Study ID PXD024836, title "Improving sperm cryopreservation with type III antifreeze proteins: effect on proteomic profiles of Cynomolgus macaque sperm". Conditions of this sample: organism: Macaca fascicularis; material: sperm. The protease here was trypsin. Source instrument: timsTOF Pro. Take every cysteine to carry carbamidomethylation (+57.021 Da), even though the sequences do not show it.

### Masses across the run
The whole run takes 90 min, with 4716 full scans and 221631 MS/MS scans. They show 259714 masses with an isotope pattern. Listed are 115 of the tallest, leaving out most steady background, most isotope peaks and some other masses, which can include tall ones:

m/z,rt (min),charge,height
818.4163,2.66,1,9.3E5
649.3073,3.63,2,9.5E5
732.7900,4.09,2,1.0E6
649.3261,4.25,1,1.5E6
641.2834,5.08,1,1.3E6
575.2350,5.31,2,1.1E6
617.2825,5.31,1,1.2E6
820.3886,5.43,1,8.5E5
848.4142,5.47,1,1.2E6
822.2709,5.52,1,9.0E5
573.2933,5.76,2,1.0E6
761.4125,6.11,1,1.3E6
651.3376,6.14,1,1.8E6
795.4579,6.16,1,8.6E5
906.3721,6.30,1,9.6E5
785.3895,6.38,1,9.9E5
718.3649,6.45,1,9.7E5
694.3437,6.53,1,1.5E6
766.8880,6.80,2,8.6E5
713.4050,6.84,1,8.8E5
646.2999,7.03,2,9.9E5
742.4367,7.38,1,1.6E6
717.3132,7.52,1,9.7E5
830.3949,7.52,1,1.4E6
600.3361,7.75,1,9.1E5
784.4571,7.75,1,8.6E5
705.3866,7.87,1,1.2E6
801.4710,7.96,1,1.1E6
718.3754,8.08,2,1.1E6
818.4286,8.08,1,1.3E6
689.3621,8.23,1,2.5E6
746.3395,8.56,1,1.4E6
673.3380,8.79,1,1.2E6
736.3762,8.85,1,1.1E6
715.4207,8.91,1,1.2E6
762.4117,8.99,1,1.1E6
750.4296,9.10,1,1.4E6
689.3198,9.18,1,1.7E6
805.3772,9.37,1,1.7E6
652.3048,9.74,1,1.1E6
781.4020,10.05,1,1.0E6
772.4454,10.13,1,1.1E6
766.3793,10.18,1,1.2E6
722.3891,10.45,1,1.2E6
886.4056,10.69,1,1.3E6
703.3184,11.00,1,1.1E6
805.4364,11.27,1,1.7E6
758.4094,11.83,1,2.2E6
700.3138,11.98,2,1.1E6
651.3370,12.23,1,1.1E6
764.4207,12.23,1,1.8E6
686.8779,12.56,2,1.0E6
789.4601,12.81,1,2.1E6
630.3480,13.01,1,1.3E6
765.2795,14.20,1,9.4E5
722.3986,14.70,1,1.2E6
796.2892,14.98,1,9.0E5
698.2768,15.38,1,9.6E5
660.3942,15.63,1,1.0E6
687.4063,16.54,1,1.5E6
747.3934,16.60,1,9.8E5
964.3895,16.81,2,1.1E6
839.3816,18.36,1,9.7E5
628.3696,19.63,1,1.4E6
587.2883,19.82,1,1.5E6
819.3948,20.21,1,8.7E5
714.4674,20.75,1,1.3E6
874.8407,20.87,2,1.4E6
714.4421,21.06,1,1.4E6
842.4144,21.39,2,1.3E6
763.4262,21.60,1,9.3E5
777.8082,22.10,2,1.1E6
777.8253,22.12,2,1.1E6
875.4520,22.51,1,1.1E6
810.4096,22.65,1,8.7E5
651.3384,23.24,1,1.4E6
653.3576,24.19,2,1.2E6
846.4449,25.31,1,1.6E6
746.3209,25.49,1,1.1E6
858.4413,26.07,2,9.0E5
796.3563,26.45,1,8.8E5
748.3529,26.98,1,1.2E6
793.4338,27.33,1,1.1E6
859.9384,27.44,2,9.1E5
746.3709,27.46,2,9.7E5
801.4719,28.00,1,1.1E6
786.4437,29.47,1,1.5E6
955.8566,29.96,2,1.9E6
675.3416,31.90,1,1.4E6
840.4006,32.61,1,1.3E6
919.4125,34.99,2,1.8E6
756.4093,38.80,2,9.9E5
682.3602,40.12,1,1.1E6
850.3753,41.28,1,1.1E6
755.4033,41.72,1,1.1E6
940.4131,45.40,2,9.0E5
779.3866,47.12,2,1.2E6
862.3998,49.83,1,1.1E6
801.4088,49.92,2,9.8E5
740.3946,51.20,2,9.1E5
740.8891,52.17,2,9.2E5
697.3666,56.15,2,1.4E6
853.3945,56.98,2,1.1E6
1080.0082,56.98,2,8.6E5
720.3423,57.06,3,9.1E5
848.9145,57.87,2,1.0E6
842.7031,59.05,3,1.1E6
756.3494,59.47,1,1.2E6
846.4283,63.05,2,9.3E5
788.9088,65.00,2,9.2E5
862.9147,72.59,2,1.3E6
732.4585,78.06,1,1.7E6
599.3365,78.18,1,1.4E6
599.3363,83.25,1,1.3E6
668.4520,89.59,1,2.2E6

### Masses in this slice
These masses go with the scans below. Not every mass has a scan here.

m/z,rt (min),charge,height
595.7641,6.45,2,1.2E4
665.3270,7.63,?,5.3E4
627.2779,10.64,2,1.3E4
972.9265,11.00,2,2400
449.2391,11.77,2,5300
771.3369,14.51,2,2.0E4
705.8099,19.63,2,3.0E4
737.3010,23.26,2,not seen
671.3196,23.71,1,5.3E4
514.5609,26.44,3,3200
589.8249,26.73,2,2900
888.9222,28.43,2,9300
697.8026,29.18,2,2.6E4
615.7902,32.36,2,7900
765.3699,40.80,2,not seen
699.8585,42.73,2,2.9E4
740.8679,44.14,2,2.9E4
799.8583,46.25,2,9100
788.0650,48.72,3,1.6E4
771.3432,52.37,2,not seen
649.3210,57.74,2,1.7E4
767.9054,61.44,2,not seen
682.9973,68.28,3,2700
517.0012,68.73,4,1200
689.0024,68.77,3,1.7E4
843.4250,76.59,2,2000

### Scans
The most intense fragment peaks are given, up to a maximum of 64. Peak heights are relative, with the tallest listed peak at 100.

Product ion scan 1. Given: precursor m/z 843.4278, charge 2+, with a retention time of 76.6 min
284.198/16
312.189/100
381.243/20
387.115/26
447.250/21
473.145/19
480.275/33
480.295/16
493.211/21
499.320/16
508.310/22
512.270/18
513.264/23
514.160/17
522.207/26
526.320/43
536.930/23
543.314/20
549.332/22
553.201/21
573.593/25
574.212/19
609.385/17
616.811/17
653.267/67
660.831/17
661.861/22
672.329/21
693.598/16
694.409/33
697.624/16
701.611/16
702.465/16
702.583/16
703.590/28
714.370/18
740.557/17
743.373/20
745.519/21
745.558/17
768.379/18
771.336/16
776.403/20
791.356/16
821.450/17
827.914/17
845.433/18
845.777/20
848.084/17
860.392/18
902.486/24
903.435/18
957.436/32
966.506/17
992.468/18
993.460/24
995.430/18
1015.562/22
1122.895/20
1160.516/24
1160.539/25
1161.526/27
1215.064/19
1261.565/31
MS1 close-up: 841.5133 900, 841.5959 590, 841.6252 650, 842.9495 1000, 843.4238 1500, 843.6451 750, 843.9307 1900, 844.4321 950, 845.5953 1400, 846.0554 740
Top hit: TLPLTPAPEIFGMNAN (65%)
Identified fragments:
a3: 284.20
b3: 312.19
internal PLTPA: 480.28
b5-H2O: 508.31
b5: 526.32
y6: 653.27
b7: 694.41
b9-H2O: 902.49
b10-H2O: 1015.56
y11: 1160.54
y12: 1261.57

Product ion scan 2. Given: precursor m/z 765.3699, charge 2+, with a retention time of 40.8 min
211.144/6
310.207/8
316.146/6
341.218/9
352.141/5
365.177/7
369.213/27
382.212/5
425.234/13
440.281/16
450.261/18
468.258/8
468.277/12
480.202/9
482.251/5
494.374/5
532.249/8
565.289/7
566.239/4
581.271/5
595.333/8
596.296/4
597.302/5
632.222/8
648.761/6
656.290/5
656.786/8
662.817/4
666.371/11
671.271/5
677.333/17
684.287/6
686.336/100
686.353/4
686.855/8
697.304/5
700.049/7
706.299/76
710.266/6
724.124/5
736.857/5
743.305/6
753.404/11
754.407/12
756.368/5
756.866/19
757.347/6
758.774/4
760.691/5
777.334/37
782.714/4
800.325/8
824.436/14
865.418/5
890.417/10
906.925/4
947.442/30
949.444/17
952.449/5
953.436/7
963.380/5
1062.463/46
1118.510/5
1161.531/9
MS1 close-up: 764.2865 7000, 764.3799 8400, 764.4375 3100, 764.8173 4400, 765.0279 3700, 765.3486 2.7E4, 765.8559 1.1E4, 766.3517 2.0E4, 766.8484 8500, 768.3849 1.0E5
Top hit: GTPIVDGLAPEDMSK (99%)
Identified fragments:
internal PI: 211.14
internal PIV: 310.21
y3: 365.18
b4: 369.21
internal PIVD: 425.23
a5: 440.28
b5-H2O: 450.26
b5: 468.28
y4: 480.20
internal PIVDG: 482.25
b6-H2O: 565.29
y11++: 581.27
internal PIVDGL: 595.33
y13-H2O++: 677.33
y13++: 686.34
y6: 706.30
y14++: 736.86
b8: 753.40
precursor-H2O++: 756.37
precursor-NH3++: 756.87
y7: 777.33
b9: 824.44
y8: 890.42
y9: 947.44
y10: 1062.46
y11: 1161.53

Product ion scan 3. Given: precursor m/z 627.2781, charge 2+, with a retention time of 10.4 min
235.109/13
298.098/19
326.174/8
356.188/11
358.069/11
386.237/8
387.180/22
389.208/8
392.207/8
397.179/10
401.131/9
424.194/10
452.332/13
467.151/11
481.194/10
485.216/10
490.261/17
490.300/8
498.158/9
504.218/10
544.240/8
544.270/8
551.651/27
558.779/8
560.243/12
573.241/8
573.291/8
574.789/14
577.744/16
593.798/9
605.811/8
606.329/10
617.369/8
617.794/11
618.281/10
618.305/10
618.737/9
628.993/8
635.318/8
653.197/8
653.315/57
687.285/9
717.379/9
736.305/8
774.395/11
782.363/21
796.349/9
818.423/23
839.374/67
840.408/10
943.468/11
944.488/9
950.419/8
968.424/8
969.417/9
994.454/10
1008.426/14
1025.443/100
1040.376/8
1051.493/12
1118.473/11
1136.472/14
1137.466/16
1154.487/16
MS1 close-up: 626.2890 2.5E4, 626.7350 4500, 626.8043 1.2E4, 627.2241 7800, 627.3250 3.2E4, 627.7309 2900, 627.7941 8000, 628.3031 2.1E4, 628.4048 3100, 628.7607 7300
Top hit: VEGEGEYTDVR (99%)
Identified fragments:
y3: 389.21
y4: 490.26
y9-H2O++: 504.22
y10++: 577.74
precursor-H2O++: 618.28
y5-H2O: 635.32
y5: 653.32
y6: 782.36
y7: 839.37
y8-H2O: 950.42
y8: 968.42
y9-NH3: 1008.43
y9: 1025.44
y10-H2O: 1136.47
y10-NH3: 1137.47
y10: 1154.49

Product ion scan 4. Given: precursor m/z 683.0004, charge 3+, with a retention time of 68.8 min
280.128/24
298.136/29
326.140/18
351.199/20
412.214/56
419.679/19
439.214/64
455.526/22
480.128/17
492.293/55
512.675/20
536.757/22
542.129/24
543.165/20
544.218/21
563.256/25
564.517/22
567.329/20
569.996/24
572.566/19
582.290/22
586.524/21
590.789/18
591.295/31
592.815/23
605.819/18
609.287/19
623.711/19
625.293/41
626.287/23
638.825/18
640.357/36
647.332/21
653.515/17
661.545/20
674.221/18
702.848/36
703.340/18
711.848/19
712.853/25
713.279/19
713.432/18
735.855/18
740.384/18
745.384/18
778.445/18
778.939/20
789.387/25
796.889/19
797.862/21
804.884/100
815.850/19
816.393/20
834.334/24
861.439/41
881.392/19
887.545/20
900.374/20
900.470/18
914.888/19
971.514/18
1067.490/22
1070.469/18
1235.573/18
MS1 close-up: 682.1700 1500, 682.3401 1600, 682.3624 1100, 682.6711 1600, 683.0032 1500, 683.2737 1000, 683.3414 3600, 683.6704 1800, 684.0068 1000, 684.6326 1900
Top hit: [Glu->pyro-Glu]-EDVIWELLNHAQEHFGK (75%)
Identified fragments:
a3: 298.14
y3: 351.20
b4: 439.21
y10++: 590.79
b5: 625.29
y11-NH3++: 638.83
y11++: 647.33
y12-H2O++: 702.85
y12-NH3++: 703.34
y12++: 711.85
y13++: 804.88
y7: 816.39
y14++: 861.44
y9: 1067.49

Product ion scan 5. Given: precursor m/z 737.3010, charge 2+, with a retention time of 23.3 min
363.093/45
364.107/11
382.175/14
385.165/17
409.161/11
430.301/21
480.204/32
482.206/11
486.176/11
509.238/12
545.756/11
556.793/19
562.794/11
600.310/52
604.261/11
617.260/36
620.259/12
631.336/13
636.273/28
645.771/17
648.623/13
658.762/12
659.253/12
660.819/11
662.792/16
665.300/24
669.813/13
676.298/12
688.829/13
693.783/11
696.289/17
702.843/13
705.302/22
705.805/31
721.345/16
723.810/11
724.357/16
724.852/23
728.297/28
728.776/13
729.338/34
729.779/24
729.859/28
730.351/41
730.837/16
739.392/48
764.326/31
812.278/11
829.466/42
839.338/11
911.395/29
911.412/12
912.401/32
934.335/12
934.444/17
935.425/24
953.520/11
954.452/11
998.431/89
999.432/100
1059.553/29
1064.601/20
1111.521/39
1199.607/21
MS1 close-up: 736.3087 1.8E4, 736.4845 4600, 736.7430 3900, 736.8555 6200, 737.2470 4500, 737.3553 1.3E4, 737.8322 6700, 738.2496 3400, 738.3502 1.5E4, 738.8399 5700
Top hit: SDCISFFHGM[Oxidation]EK (99%)
Identified fragments:
b3: 363.09
y4: 480.20
y5: 617.26
y10++: 636.27
y11++: 693.78
precursor-CH4SO++: 705.30
precursor-CH4SO++ iso1: 705.81
precursor-H2O++: 728.30
precursor-NH3++: 728.78
y6: 764.33
b7-H2O: 839.34
y7: 911.41
y8: 998.43
y8 iso1: 999.43
y9: 1111.52

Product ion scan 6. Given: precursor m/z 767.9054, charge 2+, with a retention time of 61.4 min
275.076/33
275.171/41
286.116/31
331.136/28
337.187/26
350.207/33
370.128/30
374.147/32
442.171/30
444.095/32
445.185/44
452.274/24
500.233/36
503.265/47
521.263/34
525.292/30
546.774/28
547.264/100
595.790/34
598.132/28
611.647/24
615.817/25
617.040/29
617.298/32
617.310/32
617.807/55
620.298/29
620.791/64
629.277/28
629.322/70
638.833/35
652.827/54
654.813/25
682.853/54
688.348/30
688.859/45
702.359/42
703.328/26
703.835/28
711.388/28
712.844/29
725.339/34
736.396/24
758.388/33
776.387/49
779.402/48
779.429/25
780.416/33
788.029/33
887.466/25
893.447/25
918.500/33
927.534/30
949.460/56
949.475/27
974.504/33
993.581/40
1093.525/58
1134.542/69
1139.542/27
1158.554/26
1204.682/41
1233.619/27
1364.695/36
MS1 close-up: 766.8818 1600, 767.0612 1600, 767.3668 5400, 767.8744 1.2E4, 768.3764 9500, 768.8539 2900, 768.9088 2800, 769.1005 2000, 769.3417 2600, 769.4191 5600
Top hit: AVCGGVLVHPQWVL (90%)
Identified fragments:
b3: 331.14
b5: 445.19
b12++: 652.83
y12++: 682.85
b13++: 702.36
y6: 779.43
b9: 893.45
y11: 1204.68
y12: 1364.70

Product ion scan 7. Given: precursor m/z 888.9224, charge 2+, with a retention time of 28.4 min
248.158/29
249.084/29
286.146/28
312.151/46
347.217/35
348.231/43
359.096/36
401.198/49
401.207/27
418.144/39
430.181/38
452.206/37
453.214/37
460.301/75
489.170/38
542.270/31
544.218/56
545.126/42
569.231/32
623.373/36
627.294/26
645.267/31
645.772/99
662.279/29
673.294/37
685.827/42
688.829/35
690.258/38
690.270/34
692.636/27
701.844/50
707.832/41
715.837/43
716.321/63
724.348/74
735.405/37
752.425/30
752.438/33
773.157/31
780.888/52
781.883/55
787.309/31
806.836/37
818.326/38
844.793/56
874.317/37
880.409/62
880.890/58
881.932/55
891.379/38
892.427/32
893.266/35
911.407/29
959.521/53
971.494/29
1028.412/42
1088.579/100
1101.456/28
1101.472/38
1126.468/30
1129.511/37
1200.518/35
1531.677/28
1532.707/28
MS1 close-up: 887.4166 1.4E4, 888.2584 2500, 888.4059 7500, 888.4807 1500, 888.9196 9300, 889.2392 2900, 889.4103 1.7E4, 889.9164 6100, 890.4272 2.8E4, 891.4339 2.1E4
Top hit: SELACEQAHQYLVTK (99%)
Identified fragments:
y2: 248.16
b3-H2O: 312.15
b4: 401.20
internal ACEQ: 489.17
internal HQYL: 542.27
b10-NH3++: 569.23
y5: 623.37
a6: 662.28
y11++: 688.83
b6: 690.27
y12-NH3++: 715.84
y12++: 724.35
y13++: 780.89
b7: 818.33
precursor-NH3++: 880.41
y8: 959.52

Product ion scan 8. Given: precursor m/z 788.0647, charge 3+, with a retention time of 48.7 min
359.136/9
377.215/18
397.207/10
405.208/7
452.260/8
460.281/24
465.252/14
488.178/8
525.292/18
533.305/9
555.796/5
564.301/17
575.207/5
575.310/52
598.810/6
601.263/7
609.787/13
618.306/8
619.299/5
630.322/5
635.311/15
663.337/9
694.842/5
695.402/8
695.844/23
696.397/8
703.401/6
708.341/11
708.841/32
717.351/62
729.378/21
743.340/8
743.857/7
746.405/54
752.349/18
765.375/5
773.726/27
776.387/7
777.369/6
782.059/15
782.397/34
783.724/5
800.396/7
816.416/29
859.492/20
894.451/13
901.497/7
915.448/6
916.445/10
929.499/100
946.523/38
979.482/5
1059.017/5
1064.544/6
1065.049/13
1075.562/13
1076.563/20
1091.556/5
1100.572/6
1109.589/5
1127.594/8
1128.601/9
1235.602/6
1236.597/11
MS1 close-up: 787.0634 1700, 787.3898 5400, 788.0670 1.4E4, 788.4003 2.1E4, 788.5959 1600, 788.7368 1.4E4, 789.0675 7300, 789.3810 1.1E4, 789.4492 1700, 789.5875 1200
Top hit: YAGLKPGELPTCESLK[Carbamyl]DTIAR (90%)
Identified fragments:
internal PTC: 359.14
a4: 377.22
b4: 405.21
y4: 460.28
b9++: 465.25
internal PTCE: 488.18
b5: 533.31
b11-NH3++: 555.80
b11++: 564.30
internal PTCES: 575.21
y5: 575.31
y10-NH3++: 609.79
y10++: 618.31
b12-H2O++: 635.31
y12-H2O++: 708.34
b13++: 708.84
y12++: 717.35
y6-NH3: 729.38
b14-H2O++: 743.34
y6: 746.41
b14++: 752.35
y13-NH3++: 765.38
precursor-H2O+++: 782.06
precursor-NH3+++: 782.40
b15-NH3++: 800.40
b8: 816.42
y7: 859.49
b16++: 894.45
y16++: 915.45
b9: 929.50
y8: 946.52
y17++: 979.48
b19++: 1059.02
y19++: 1064.54
y19++ iso1: 1065.05
y9: 1075.56
y20-NH3++: 1091.56
b11-H2O: 1109.59
b11: 1127.59
b11 iso1: 1128.60
y10: 1235.60

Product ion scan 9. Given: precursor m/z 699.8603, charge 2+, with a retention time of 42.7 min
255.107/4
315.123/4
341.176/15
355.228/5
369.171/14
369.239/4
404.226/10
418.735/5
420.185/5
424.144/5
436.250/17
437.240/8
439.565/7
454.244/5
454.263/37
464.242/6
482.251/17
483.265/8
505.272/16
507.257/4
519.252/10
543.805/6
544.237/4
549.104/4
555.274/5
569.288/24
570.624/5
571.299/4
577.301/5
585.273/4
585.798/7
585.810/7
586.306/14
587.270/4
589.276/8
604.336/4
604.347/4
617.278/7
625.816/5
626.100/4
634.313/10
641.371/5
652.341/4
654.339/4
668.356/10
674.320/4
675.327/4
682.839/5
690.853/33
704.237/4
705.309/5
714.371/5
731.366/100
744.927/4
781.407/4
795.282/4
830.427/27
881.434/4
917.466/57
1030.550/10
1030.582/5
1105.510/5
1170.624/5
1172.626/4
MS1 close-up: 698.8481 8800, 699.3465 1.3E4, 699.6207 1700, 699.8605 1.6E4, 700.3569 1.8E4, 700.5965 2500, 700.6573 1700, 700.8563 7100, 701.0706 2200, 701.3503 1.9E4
Top hit: IDGT[Dehydrated]ISVPETWAK (75%); else ID[Dehydrated]GTISVPETWAK (10%)
The site of the modification is ambiguous.
Identified fragments (top candidate):
b4: 369.17
y3: 404.23
b5-H2O: 464.24
y4: 505.27
b6: 569.29
y11++: 585.81
y5: 634.31
b7: 668.36
precursor-H2O++: 690.85
y6: 731.37
y7: 830.43
y8: 917.47
y9: 1030.55

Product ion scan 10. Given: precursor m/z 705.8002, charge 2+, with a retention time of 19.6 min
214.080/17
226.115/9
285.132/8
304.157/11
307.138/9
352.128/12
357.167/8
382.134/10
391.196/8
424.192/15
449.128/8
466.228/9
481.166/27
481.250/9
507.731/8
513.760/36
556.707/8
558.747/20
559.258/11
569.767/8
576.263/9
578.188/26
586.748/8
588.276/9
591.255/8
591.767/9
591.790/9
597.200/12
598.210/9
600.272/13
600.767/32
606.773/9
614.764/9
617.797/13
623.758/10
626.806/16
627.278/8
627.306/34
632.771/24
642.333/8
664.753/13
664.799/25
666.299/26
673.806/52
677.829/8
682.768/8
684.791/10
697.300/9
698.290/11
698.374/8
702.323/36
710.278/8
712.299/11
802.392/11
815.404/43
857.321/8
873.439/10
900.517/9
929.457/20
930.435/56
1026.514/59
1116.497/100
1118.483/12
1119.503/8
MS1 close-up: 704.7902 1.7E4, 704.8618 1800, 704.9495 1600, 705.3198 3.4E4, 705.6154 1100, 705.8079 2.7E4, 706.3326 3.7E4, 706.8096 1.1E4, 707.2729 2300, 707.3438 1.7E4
Top hit: FM[Oxidation]GEDLNFHER (99%)
Identified fragments:
y2: 304.16
b3: 352.13
y3-NH3: 424.19
internal M[Oxidation]GED: 449.13
b4: 481.17
y9++: 558.75
b5-H2O: 578.19
y4: 588.28
y10-NH3++: 623.76
y5: 702.32
y6: 815.40
y7: 930.44
y9: 1116.50

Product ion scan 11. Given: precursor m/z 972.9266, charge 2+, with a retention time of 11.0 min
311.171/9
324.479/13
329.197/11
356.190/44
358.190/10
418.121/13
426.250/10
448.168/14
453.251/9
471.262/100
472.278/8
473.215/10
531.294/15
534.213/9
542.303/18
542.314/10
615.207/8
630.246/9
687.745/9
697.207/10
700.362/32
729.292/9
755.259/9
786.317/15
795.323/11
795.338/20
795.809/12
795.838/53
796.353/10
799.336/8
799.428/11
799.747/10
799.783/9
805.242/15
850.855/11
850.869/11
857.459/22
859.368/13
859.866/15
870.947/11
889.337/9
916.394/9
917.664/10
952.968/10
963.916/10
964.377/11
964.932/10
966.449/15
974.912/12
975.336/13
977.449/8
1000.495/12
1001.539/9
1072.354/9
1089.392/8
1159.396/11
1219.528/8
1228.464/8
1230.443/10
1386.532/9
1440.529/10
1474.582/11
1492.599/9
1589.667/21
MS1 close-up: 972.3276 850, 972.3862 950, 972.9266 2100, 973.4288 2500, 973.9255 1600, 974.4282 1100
Top hit: LNQPDCGCGSGVSAAPAQR (99%)
Identified fragments:
internal AAPA: 311.17
b3: 356.19
b4: 453.25
y4: 471.26
y5: 542.30
y7: 700.36
y16-H2O++: 786.32
y16++: 795.34
y8: 799.43
y17-NH3++: 850.86
y17++: 859.37
y17++ iso1: 859.87
y18++: 916.39
precursor-H2O++: 963.92
y11: 1000.50
b10-NH3: 1072.35
b10: 1089.39
b12-NH3: 1228.46
b14-NH3: 1386.53
b15: 1474.58
y15: 1492.60
y16: 1589.67

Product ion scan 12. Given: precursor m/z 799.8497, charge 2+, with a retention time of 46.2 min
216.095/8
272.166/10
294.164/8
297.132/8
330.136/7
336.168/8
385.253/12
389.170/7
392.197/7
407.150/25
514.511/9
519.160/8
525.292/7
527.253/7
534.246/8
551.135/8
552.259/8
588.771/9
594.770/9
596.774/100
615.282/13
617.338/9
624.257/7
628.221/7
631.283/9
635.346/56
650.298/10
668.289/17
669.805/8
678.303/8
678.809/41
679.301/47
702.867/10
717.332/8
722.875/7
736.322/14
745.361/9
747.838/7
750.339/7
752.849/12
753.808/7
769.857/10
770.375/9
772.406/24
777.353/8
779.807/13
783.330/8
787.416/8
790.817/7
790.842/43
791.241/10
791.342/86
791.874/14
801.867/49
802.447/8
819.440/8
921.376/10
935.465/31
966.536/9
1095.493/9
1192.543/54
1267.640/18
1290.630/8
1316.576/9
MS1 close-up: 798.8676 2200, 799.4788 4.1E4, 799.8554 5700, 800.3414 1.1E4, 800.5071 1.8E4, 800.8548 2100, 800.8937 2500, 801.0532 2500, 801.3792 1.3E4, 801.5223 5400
Top hit: ENYPCYHSYLPR (99%)
Identified fragments:
a2: 216.10
y2: 272.17
y3: 385.25
b3: 407.15
y9++: 596.77
y5-H2O: 617.34
y5: 635.35
y10++: 678.30
y6: 772.41
precursor-H2O++: 790.84
precursor-NH3++: 791.34
y7: 935.47
y8: 1095.49
y9: 1192.54

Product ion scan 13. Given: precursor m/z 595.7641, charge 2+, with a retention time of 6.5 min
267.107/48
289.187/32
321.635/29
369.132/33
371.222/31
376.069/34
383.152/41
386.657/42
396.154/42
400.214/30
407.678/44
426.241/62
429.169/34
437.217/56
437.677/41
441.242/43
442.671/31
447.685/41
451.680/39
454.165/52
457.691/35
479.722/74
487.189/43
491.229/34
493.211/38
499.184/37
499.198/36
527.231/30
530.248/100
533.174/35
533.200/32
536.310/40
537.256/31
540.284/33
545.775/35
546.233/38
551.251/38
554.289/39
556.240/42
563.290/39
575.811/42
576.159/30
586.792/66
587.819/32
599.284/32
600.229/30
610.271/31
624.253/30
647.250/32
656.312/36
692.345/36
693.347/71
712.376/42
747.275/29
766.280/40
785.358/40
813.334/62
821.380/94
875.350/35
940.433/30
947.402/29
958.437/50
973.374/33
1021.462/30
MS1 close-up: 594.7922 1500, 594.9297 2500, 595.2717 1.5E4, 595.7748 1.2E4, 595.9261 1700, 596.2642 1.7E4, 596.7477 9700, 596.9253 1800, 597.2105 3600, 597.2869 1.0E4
Top hit: MTHEEHHAAK (99%)
Identified fragments:
y3: 289.19
b6++: 383.15
y4: 426.24
b7-H2O++: 442.67
b7++: 451.68
y8++: 479.72
b8++: 487.19
b4: 499.20
y9++: 530.25
y5: 563.29
y6: 692.35
b6-H2O: 747.28
y7: 821.38
y8-H2O: 940.43
y8: 958.44
b8: 973.37

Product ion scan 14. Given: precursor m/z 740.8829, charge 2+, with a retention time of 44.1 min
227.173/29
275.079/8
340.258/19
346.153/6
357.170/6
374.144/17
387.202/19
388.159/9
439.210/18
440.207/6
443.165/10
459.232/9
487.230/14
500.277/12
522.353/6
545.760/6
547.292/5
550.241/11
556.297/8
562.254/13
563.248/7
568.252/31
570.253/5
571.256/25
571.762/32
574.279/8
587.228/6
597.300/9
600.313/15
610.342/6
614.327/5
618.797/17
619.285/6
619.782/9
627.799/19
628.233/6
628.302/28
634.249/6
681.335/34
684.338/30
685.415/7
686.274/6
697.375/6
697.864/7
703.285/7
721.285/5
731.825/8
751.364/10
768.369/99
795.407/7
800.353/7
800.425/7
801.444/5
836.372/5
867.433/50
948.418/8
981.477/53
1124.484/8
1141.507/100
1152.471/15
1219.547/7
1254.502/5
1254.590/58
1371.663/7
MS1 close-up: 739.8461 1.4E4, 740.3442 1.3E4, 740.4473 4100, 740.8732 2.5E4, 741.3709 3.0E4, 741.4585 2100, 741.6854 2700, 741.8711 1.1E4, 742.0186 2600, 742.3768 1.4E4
Top hit: ILICNVSLEYEK (99%)
Identified fragments:
b2: 227.17
internal CN: 275.08
b3: 340.26
internal CNV: 374.14
internal LIC: 387.20
internal ICN: 388.16
y3: 439.21
internal ICNV: 487.23
y4-H2O: 550.24
y9-H2O++: 562.25
y4: 568.25
y9++: 571.26
y9++ iso1: 571.76
b5-NH3: 597.30
b5: 614.33
y10-H2O++: 618.80
y10-NH3++: 619.29
y10-NH3++ iso1: 619.78
y10++: 627.80
y10++ iso1: 628.30
y5: 681.34
y11++: 684.34
y6: 768.37
b7: 800.43
y7: 867.43
y8: 981.48
y9-NH3: 1124.48
y9: 1141.51
y10: 1254.59

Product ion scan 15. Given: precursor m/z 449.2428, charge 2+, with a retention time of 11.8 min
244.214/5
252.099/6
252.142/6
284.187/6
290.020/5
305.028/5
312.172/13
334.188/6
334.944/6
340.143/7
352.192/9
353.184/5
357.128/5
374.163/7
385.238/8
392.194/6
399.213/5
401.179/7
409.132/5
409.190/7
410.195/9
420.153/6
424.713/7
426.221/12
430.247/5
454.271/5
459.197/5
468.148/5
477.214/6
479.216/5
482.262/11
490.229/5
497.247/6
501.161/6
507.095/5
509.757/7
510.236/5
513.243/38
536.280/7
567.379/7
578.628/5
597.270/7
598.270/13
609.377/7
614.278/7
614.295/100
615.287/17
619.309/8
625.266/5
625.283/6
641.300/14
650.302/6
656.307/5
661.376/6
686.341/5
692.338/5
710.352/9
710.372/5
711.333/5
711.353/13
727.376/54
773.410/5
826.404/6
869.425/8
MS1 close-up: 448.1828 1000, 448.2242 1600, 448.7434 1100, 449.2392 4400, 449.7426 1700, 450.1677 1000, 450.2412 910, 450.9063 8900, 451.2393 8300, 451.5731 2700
Top hit: GILTSNHR (99%)
Identified fragments:
b3: 284.19
y2: 312.17
b7-H2O++: 353.18
b4: 385.24
y3-NH3: 409.19
y3: 426.22
b5-H2O: 454.27
y4: 513.24
y5-NH3: 597.27
y5: 614.30
y6-NH3: 710.35
y6: 727.38

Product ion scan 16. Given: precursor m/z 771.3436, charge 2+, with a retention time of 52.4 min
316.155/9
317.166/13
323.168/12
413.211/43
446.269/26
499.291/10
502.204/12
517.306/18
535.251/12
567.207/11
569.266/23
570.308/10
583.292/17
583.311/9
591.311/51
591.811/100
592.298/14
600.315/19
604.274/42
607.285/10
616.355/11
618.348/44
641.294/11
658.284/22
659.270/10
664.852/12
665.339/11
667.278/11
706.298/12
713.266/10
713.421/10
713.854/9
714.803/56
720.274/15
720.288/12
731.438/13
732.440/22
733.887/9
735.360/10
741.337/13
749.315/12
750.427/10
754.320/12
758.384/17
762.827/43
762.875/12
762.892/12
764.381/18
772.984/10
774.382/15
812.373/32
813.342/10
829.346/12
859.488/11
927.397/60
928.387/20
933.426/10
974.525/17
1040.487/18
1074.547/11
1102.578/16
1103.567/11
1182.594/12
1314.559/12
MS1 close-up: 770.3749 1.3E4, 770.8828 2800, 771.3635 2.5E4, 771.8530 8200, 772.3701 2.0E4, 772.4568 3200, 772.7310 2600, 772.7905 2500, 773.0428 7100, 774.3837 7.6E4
Top hit: INNCLDAHNEWR (99%)
Identified fragments:
b4: 502.20
y4: 604.27
y11-NH3++: 706.30
y11++: 714.80
y5: 741.34
precursor-NH3++: 762.83
y6: 812.37
y7: 927.40
y8: 1040.49
y10: 1314.56

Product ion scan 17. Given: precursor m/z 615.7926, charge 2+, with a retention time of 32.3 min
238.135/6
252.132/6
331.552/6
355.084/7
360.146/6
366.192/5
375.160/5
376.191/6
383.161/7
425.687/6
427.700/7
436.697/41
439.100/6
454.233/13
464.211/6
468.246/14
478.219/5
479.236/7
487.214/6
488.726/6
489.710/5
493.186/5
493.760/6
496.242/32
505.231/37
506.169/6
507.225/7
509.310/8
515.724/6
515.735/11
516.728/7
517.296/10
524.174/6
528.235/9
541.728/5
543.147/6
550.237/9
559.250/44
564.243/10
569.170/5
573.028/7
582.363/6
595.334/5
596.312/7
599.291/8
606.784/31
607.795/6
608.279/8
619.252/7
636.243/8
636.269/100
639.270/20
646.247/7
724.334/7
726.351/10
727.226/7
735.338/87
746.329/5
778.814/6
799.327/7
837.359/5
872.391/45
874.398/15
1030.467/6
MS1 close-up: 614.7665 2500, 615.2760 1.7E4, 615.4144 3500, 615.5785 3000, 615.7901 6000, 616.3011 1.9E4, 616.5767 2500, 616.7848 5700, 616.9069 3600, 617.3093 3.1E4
Top hit: LSGTHVMEGSGR (99%)
Identified fragments:
y4: 376.19
internal SGTH: 383.16
y8-H2O++: 427.70
y8++: 436.70
y9-H2O++: 478.22
y5-H2O: 487.21
b5: 496.24
y5: 505.23
y10-NH3++: 507.23
y10++: 515.74
y11++: 559.25
precursor-H2O++: 606.78
y6: 636.27
b7: 726.35
y7: 735.34
y8: 872.39
y10: 1030.47

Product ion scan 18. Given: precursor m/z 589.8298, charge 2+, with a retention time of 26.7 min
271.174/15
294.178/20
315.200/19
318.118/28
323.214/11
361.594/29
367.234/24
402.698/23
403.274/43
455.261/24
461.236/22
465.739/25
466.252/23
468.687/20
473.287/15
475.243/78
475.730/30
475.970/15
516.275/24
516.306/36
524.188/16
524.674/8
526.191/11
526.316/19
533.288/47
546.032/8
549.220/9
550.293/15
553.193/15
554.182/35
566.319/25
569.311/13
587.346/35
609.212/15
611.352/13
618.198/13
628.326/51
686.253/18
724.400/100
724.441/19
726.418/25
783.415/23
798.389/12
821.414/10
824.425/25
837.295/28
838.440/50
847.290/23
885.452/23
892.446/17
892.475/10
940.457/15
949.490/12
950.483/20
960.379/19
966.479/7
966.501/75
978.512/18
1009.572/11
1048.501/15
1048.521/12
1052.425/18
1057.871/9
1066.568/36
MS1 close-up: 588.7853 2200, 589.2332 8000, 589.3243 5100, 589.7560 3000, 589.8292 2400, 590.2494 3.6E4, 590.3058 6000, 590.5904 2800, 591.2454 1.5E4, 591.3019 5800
Top hit: LVQNHADLLR (99%)
Identified fragments:
y2-NH3: 271.17
y5++: 294.18
b3-H2O: 323.21
b4: 455.26
y8-NH3++: 475.24
y4: 516.31
y9++: 533.29
y5: 587.35
y6: 724.40
y7-NH3: 821.41
y7: 838.44
y8-NH3: 949.49
y8: 966.50

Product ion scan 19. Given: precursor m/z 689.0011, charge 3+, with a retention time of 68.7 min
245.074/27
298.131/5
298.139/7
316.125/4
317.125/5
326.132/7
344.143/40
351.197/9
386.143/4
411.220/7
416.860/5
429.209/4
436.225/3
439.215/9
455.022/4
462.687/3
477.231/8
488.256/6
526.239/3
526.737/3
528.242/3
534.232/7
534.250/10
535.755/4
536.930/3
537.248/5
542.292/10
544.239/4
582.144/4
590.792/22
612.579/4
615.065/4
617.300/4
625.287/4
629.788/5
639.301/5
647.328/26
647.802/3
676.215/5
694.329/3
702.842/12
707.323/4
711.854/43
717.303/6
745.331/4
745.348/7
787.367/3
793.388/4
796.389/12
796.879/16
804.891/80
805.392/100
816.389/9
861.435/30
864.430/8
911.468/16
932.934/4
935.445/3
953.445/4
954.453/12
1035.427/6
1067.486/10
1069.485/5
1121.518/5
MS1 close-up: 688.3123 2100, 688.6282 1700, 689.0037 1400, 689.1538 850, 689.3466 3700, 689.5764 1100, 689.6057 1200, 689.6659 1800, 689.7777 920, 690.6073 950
Top hit: EDVIWELLNHAQEHFGK (99%)
Identified fragments:
b2: 245.07
internal WE: 316.13
b3-H2O: 326.13
b3: 344.14
y3: 351.20
internal IWE: 429.21
internal LNHA: 436.23
b4-H2O: 439.22
y8++: 477.23
y4: 488.26
y9++: 534.25
internal IWEL: 542.29
y10++: 590.79
y5: 617.30
b5-H2O: 625.29
y11++: 647.33
y12-H2O++: 702.84
y12++: 711.85
y6: 745.35
y13-NH3++: 796.39
y13++: 804.89
y13++ iso1: 805.39
y7: 816.39
y14++: 861.44
y8-H2O: 935.45
y8: 953.45
y9: 1067.49

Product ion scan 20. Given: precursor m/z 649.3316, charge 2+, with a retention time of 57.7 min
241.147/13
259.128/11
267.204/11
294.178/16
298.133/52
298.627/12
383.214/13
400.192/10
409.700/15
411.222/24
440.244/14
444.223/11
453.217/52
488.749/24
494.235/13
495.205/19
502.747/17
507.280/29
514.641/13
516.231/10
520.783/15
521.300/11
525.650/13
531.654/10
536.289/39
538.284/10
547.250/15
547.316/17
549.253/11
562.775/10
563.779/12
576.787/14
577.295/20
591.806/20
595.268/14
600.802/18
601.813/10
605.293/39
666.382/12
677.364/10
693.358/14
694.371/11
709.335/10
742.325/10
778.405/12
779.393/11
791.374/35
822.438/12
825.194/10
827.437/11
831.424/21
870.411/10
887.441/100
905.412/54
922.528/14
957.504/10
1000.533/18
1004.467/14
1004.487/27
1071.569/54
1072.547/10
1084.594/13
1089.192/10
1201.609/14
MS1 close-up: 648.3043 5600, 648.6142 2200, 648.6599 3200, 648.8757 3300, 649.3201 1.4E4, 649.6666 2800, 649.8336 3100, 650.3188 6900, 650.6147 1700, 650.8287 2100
Top hit: PEAIGHWNVFK (99%)
Identified fragments:
y2: 294.18
b3: 298.13
internal WNV: 400.19
b4: 411.22
y7++: 444.22
b8++: 453.22
b9-NH3++: 494.24
internal GHWN: 495.21
b9++: 502.75
y4: 507.28
y9++: 536.29
y10-H2O++: 591.81
y10++: 600.80
b6: 605.29
y5: 693.36
b7: 791.37
y7-NH3: 870.41
y7: 887.44
b8: 905.41
y8: 1000.53
b9: 1004.49
y9: 1071.57

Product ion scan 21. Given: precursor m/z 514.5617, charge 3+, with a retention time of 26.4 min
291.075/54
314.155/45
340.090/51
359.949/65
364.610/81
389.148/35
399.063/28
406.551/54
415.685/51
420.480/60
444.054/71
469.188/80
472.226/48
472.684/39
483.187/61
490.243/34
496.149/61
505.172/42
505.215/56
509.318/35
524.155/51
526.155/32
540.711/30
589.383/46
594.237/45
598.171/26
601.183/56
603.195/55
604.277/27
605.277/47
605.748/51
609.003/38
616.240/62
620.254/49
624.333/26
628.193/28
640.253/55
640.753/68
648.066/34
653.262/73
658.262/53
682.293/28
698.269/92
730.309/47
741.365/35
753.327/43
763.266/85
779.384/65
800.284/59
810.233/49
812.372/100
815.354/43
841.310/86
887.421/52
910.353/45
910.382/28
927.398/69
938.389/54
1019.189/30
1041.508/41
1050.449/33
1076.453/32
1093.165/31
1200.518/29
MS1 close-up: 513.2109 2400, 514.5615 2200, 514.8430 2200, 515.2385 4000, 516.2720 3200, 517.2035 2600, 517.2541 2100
The same neutral mass as scan 16, at another charge, but 26 min earlier. The peaks in common include that scan's y4, y6 and y7.
Top hit: INNCLDAHNEWR (60%)
Identified fragments:
y3-H2O: 472.23
y3: 490.24
y4: 604.28
b6: 730.31
y6: 812.37
y7-NH3: 910.38
y7: 927.40
y9: 1200.52

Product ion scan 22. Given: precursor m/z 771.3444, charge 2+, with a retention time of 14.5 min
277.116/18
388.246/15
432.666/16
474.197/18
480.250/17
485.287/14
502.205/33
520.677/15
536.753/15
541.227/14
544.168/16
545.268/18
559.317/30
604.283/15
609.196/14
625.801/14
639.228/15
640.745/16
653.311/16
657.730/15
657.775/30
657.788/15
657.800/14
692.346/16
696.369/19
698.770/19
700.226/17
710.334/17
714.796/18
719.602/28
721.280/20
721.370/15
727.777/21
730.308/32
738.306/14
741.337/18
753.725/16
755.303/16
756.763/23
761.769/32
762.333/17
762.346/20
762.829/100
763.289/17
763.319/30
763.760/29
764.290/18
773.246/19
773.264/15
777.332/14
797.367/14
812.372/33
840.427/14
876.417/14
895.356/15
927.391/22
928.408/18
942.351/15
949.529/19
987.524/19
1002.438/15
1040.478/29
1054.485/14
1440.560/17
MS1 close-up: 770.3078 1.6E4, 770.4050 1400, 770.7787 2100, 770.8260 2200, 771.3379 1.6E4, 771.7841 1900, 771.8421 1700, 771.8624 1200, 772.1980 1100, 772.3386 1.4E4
Same precursor as scan 16, but 38 min earlier. Recurring here: scan 16's b4, y4, y5, y6, y7, y8 and y11++.
Top hit: INNCLDAHNEWR (99%)
Identified fragments:
b4: 502.21
y4: 604.28
y10++: 657.79
y11++: 714.80
b6: 730.31
y5: 741.34
precursor-H2O++: 762.35
precursor-NH3++: 762.83
y6: 812.37
y7: 927.39
y8: 1040.48

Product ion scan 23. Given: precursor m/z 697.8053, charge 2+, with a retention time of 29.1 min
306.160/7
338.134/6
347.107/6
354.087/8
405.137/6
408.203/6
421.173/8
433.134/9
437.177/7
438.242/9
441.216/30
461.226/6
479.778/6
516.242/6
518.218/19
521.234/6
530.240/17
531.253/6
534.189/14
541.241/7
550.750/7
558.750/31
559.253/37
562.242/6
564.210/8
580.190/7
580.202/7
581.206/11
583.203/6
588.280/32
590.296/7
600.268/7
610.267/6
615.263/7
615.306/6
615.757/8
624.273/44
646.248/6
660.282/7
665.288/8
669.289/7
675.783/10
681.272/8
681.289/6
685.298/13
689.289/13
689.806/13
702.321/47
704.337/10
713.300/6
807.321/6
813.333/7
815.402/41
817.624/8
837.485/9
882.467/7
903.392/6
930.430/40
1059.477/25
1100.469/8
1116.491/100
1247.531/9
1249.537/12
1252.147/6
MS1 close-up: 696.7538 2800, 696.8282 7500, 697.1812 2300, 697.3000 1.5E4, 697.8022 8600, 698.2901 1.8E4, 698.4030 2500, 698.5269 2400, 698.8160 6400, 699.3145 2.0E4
Compared with scan 10, the neutral mass is about 15.99 Da lighter. Shared peaks include that scan's y4, y5, y6, y7, y9 and y9++.
Top hit: FMGEDLNFHER (99%)
Identified fragments:
y6++: 408.20
internal MGED: 433.13
y3: 441.22
y8-H2O++: 521.23
y8++: 530.24
y9++: 558.75
y9++ iso1: 559.25
b5: 580.20
y4: 588.28
y10-H2O++: 615.26
y10-NH3++: 615.76
y10++: 624.27
y5-NH3: 685.30
precursor-NH3++: 689.29
y5: 702.32
b7: 807.32
y6: 815.40
y7: 930.43
y8: 1059.48
y9: 1116.49
y10: 1247.53

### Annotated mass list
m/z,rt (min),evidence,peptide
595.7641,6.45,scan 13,MTHEEHHAAK
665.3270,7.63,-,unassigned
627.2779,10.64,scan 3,VEGEGEYTDVR
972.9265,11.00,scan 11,LNQPDCGCGSGVSAAPAQR
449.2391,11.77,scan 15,GILTSNHR
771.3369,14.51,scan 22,INNCLDAHNEWR
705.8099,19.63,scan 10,FM[Oxidation]GEDLNFHER
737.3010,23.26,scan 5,SDCISFFHGM[Oxidation]EK
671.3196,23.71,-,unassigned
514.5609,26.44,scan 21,INNCLDAHNEWR (uncertain)
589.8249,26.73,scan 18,LVQNHADLLR
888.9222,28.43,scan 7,SELACEQAHQYLVTK
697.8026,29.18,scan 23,FMGEDLNFHER
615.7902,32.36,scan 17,LSGTHVMEGSGR
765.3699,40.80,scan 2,GTPIVDGLAPEDMSK
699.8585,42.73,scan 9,IDGT[Dehydrated]ISVPETWAK (site uncertain)
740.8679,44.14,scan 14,ILICNVSLEYEK
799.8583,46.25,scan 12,ENYPCYHSYLPR
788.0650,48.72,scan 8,YAGLKPGELPTCESLK[Carbamyl]DTIAR
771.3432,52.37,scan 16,INNCLDAHNEWR
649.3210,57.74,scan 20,PEAIGHWNVFK
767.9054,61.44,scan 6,AVCGGVLVHPQWVL
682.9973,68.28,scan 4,[Glu->pyro-Glu]-EDVIWELLNHAQEHFGK (uncertain)
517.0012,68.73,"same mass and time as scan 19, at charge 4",EDVIWELLNHAQEHFGK
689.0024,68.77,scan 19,EDVIWELLNHAQEHFGK
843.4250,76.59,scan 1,TLPLTPAPEIFGMNAN (uncertain)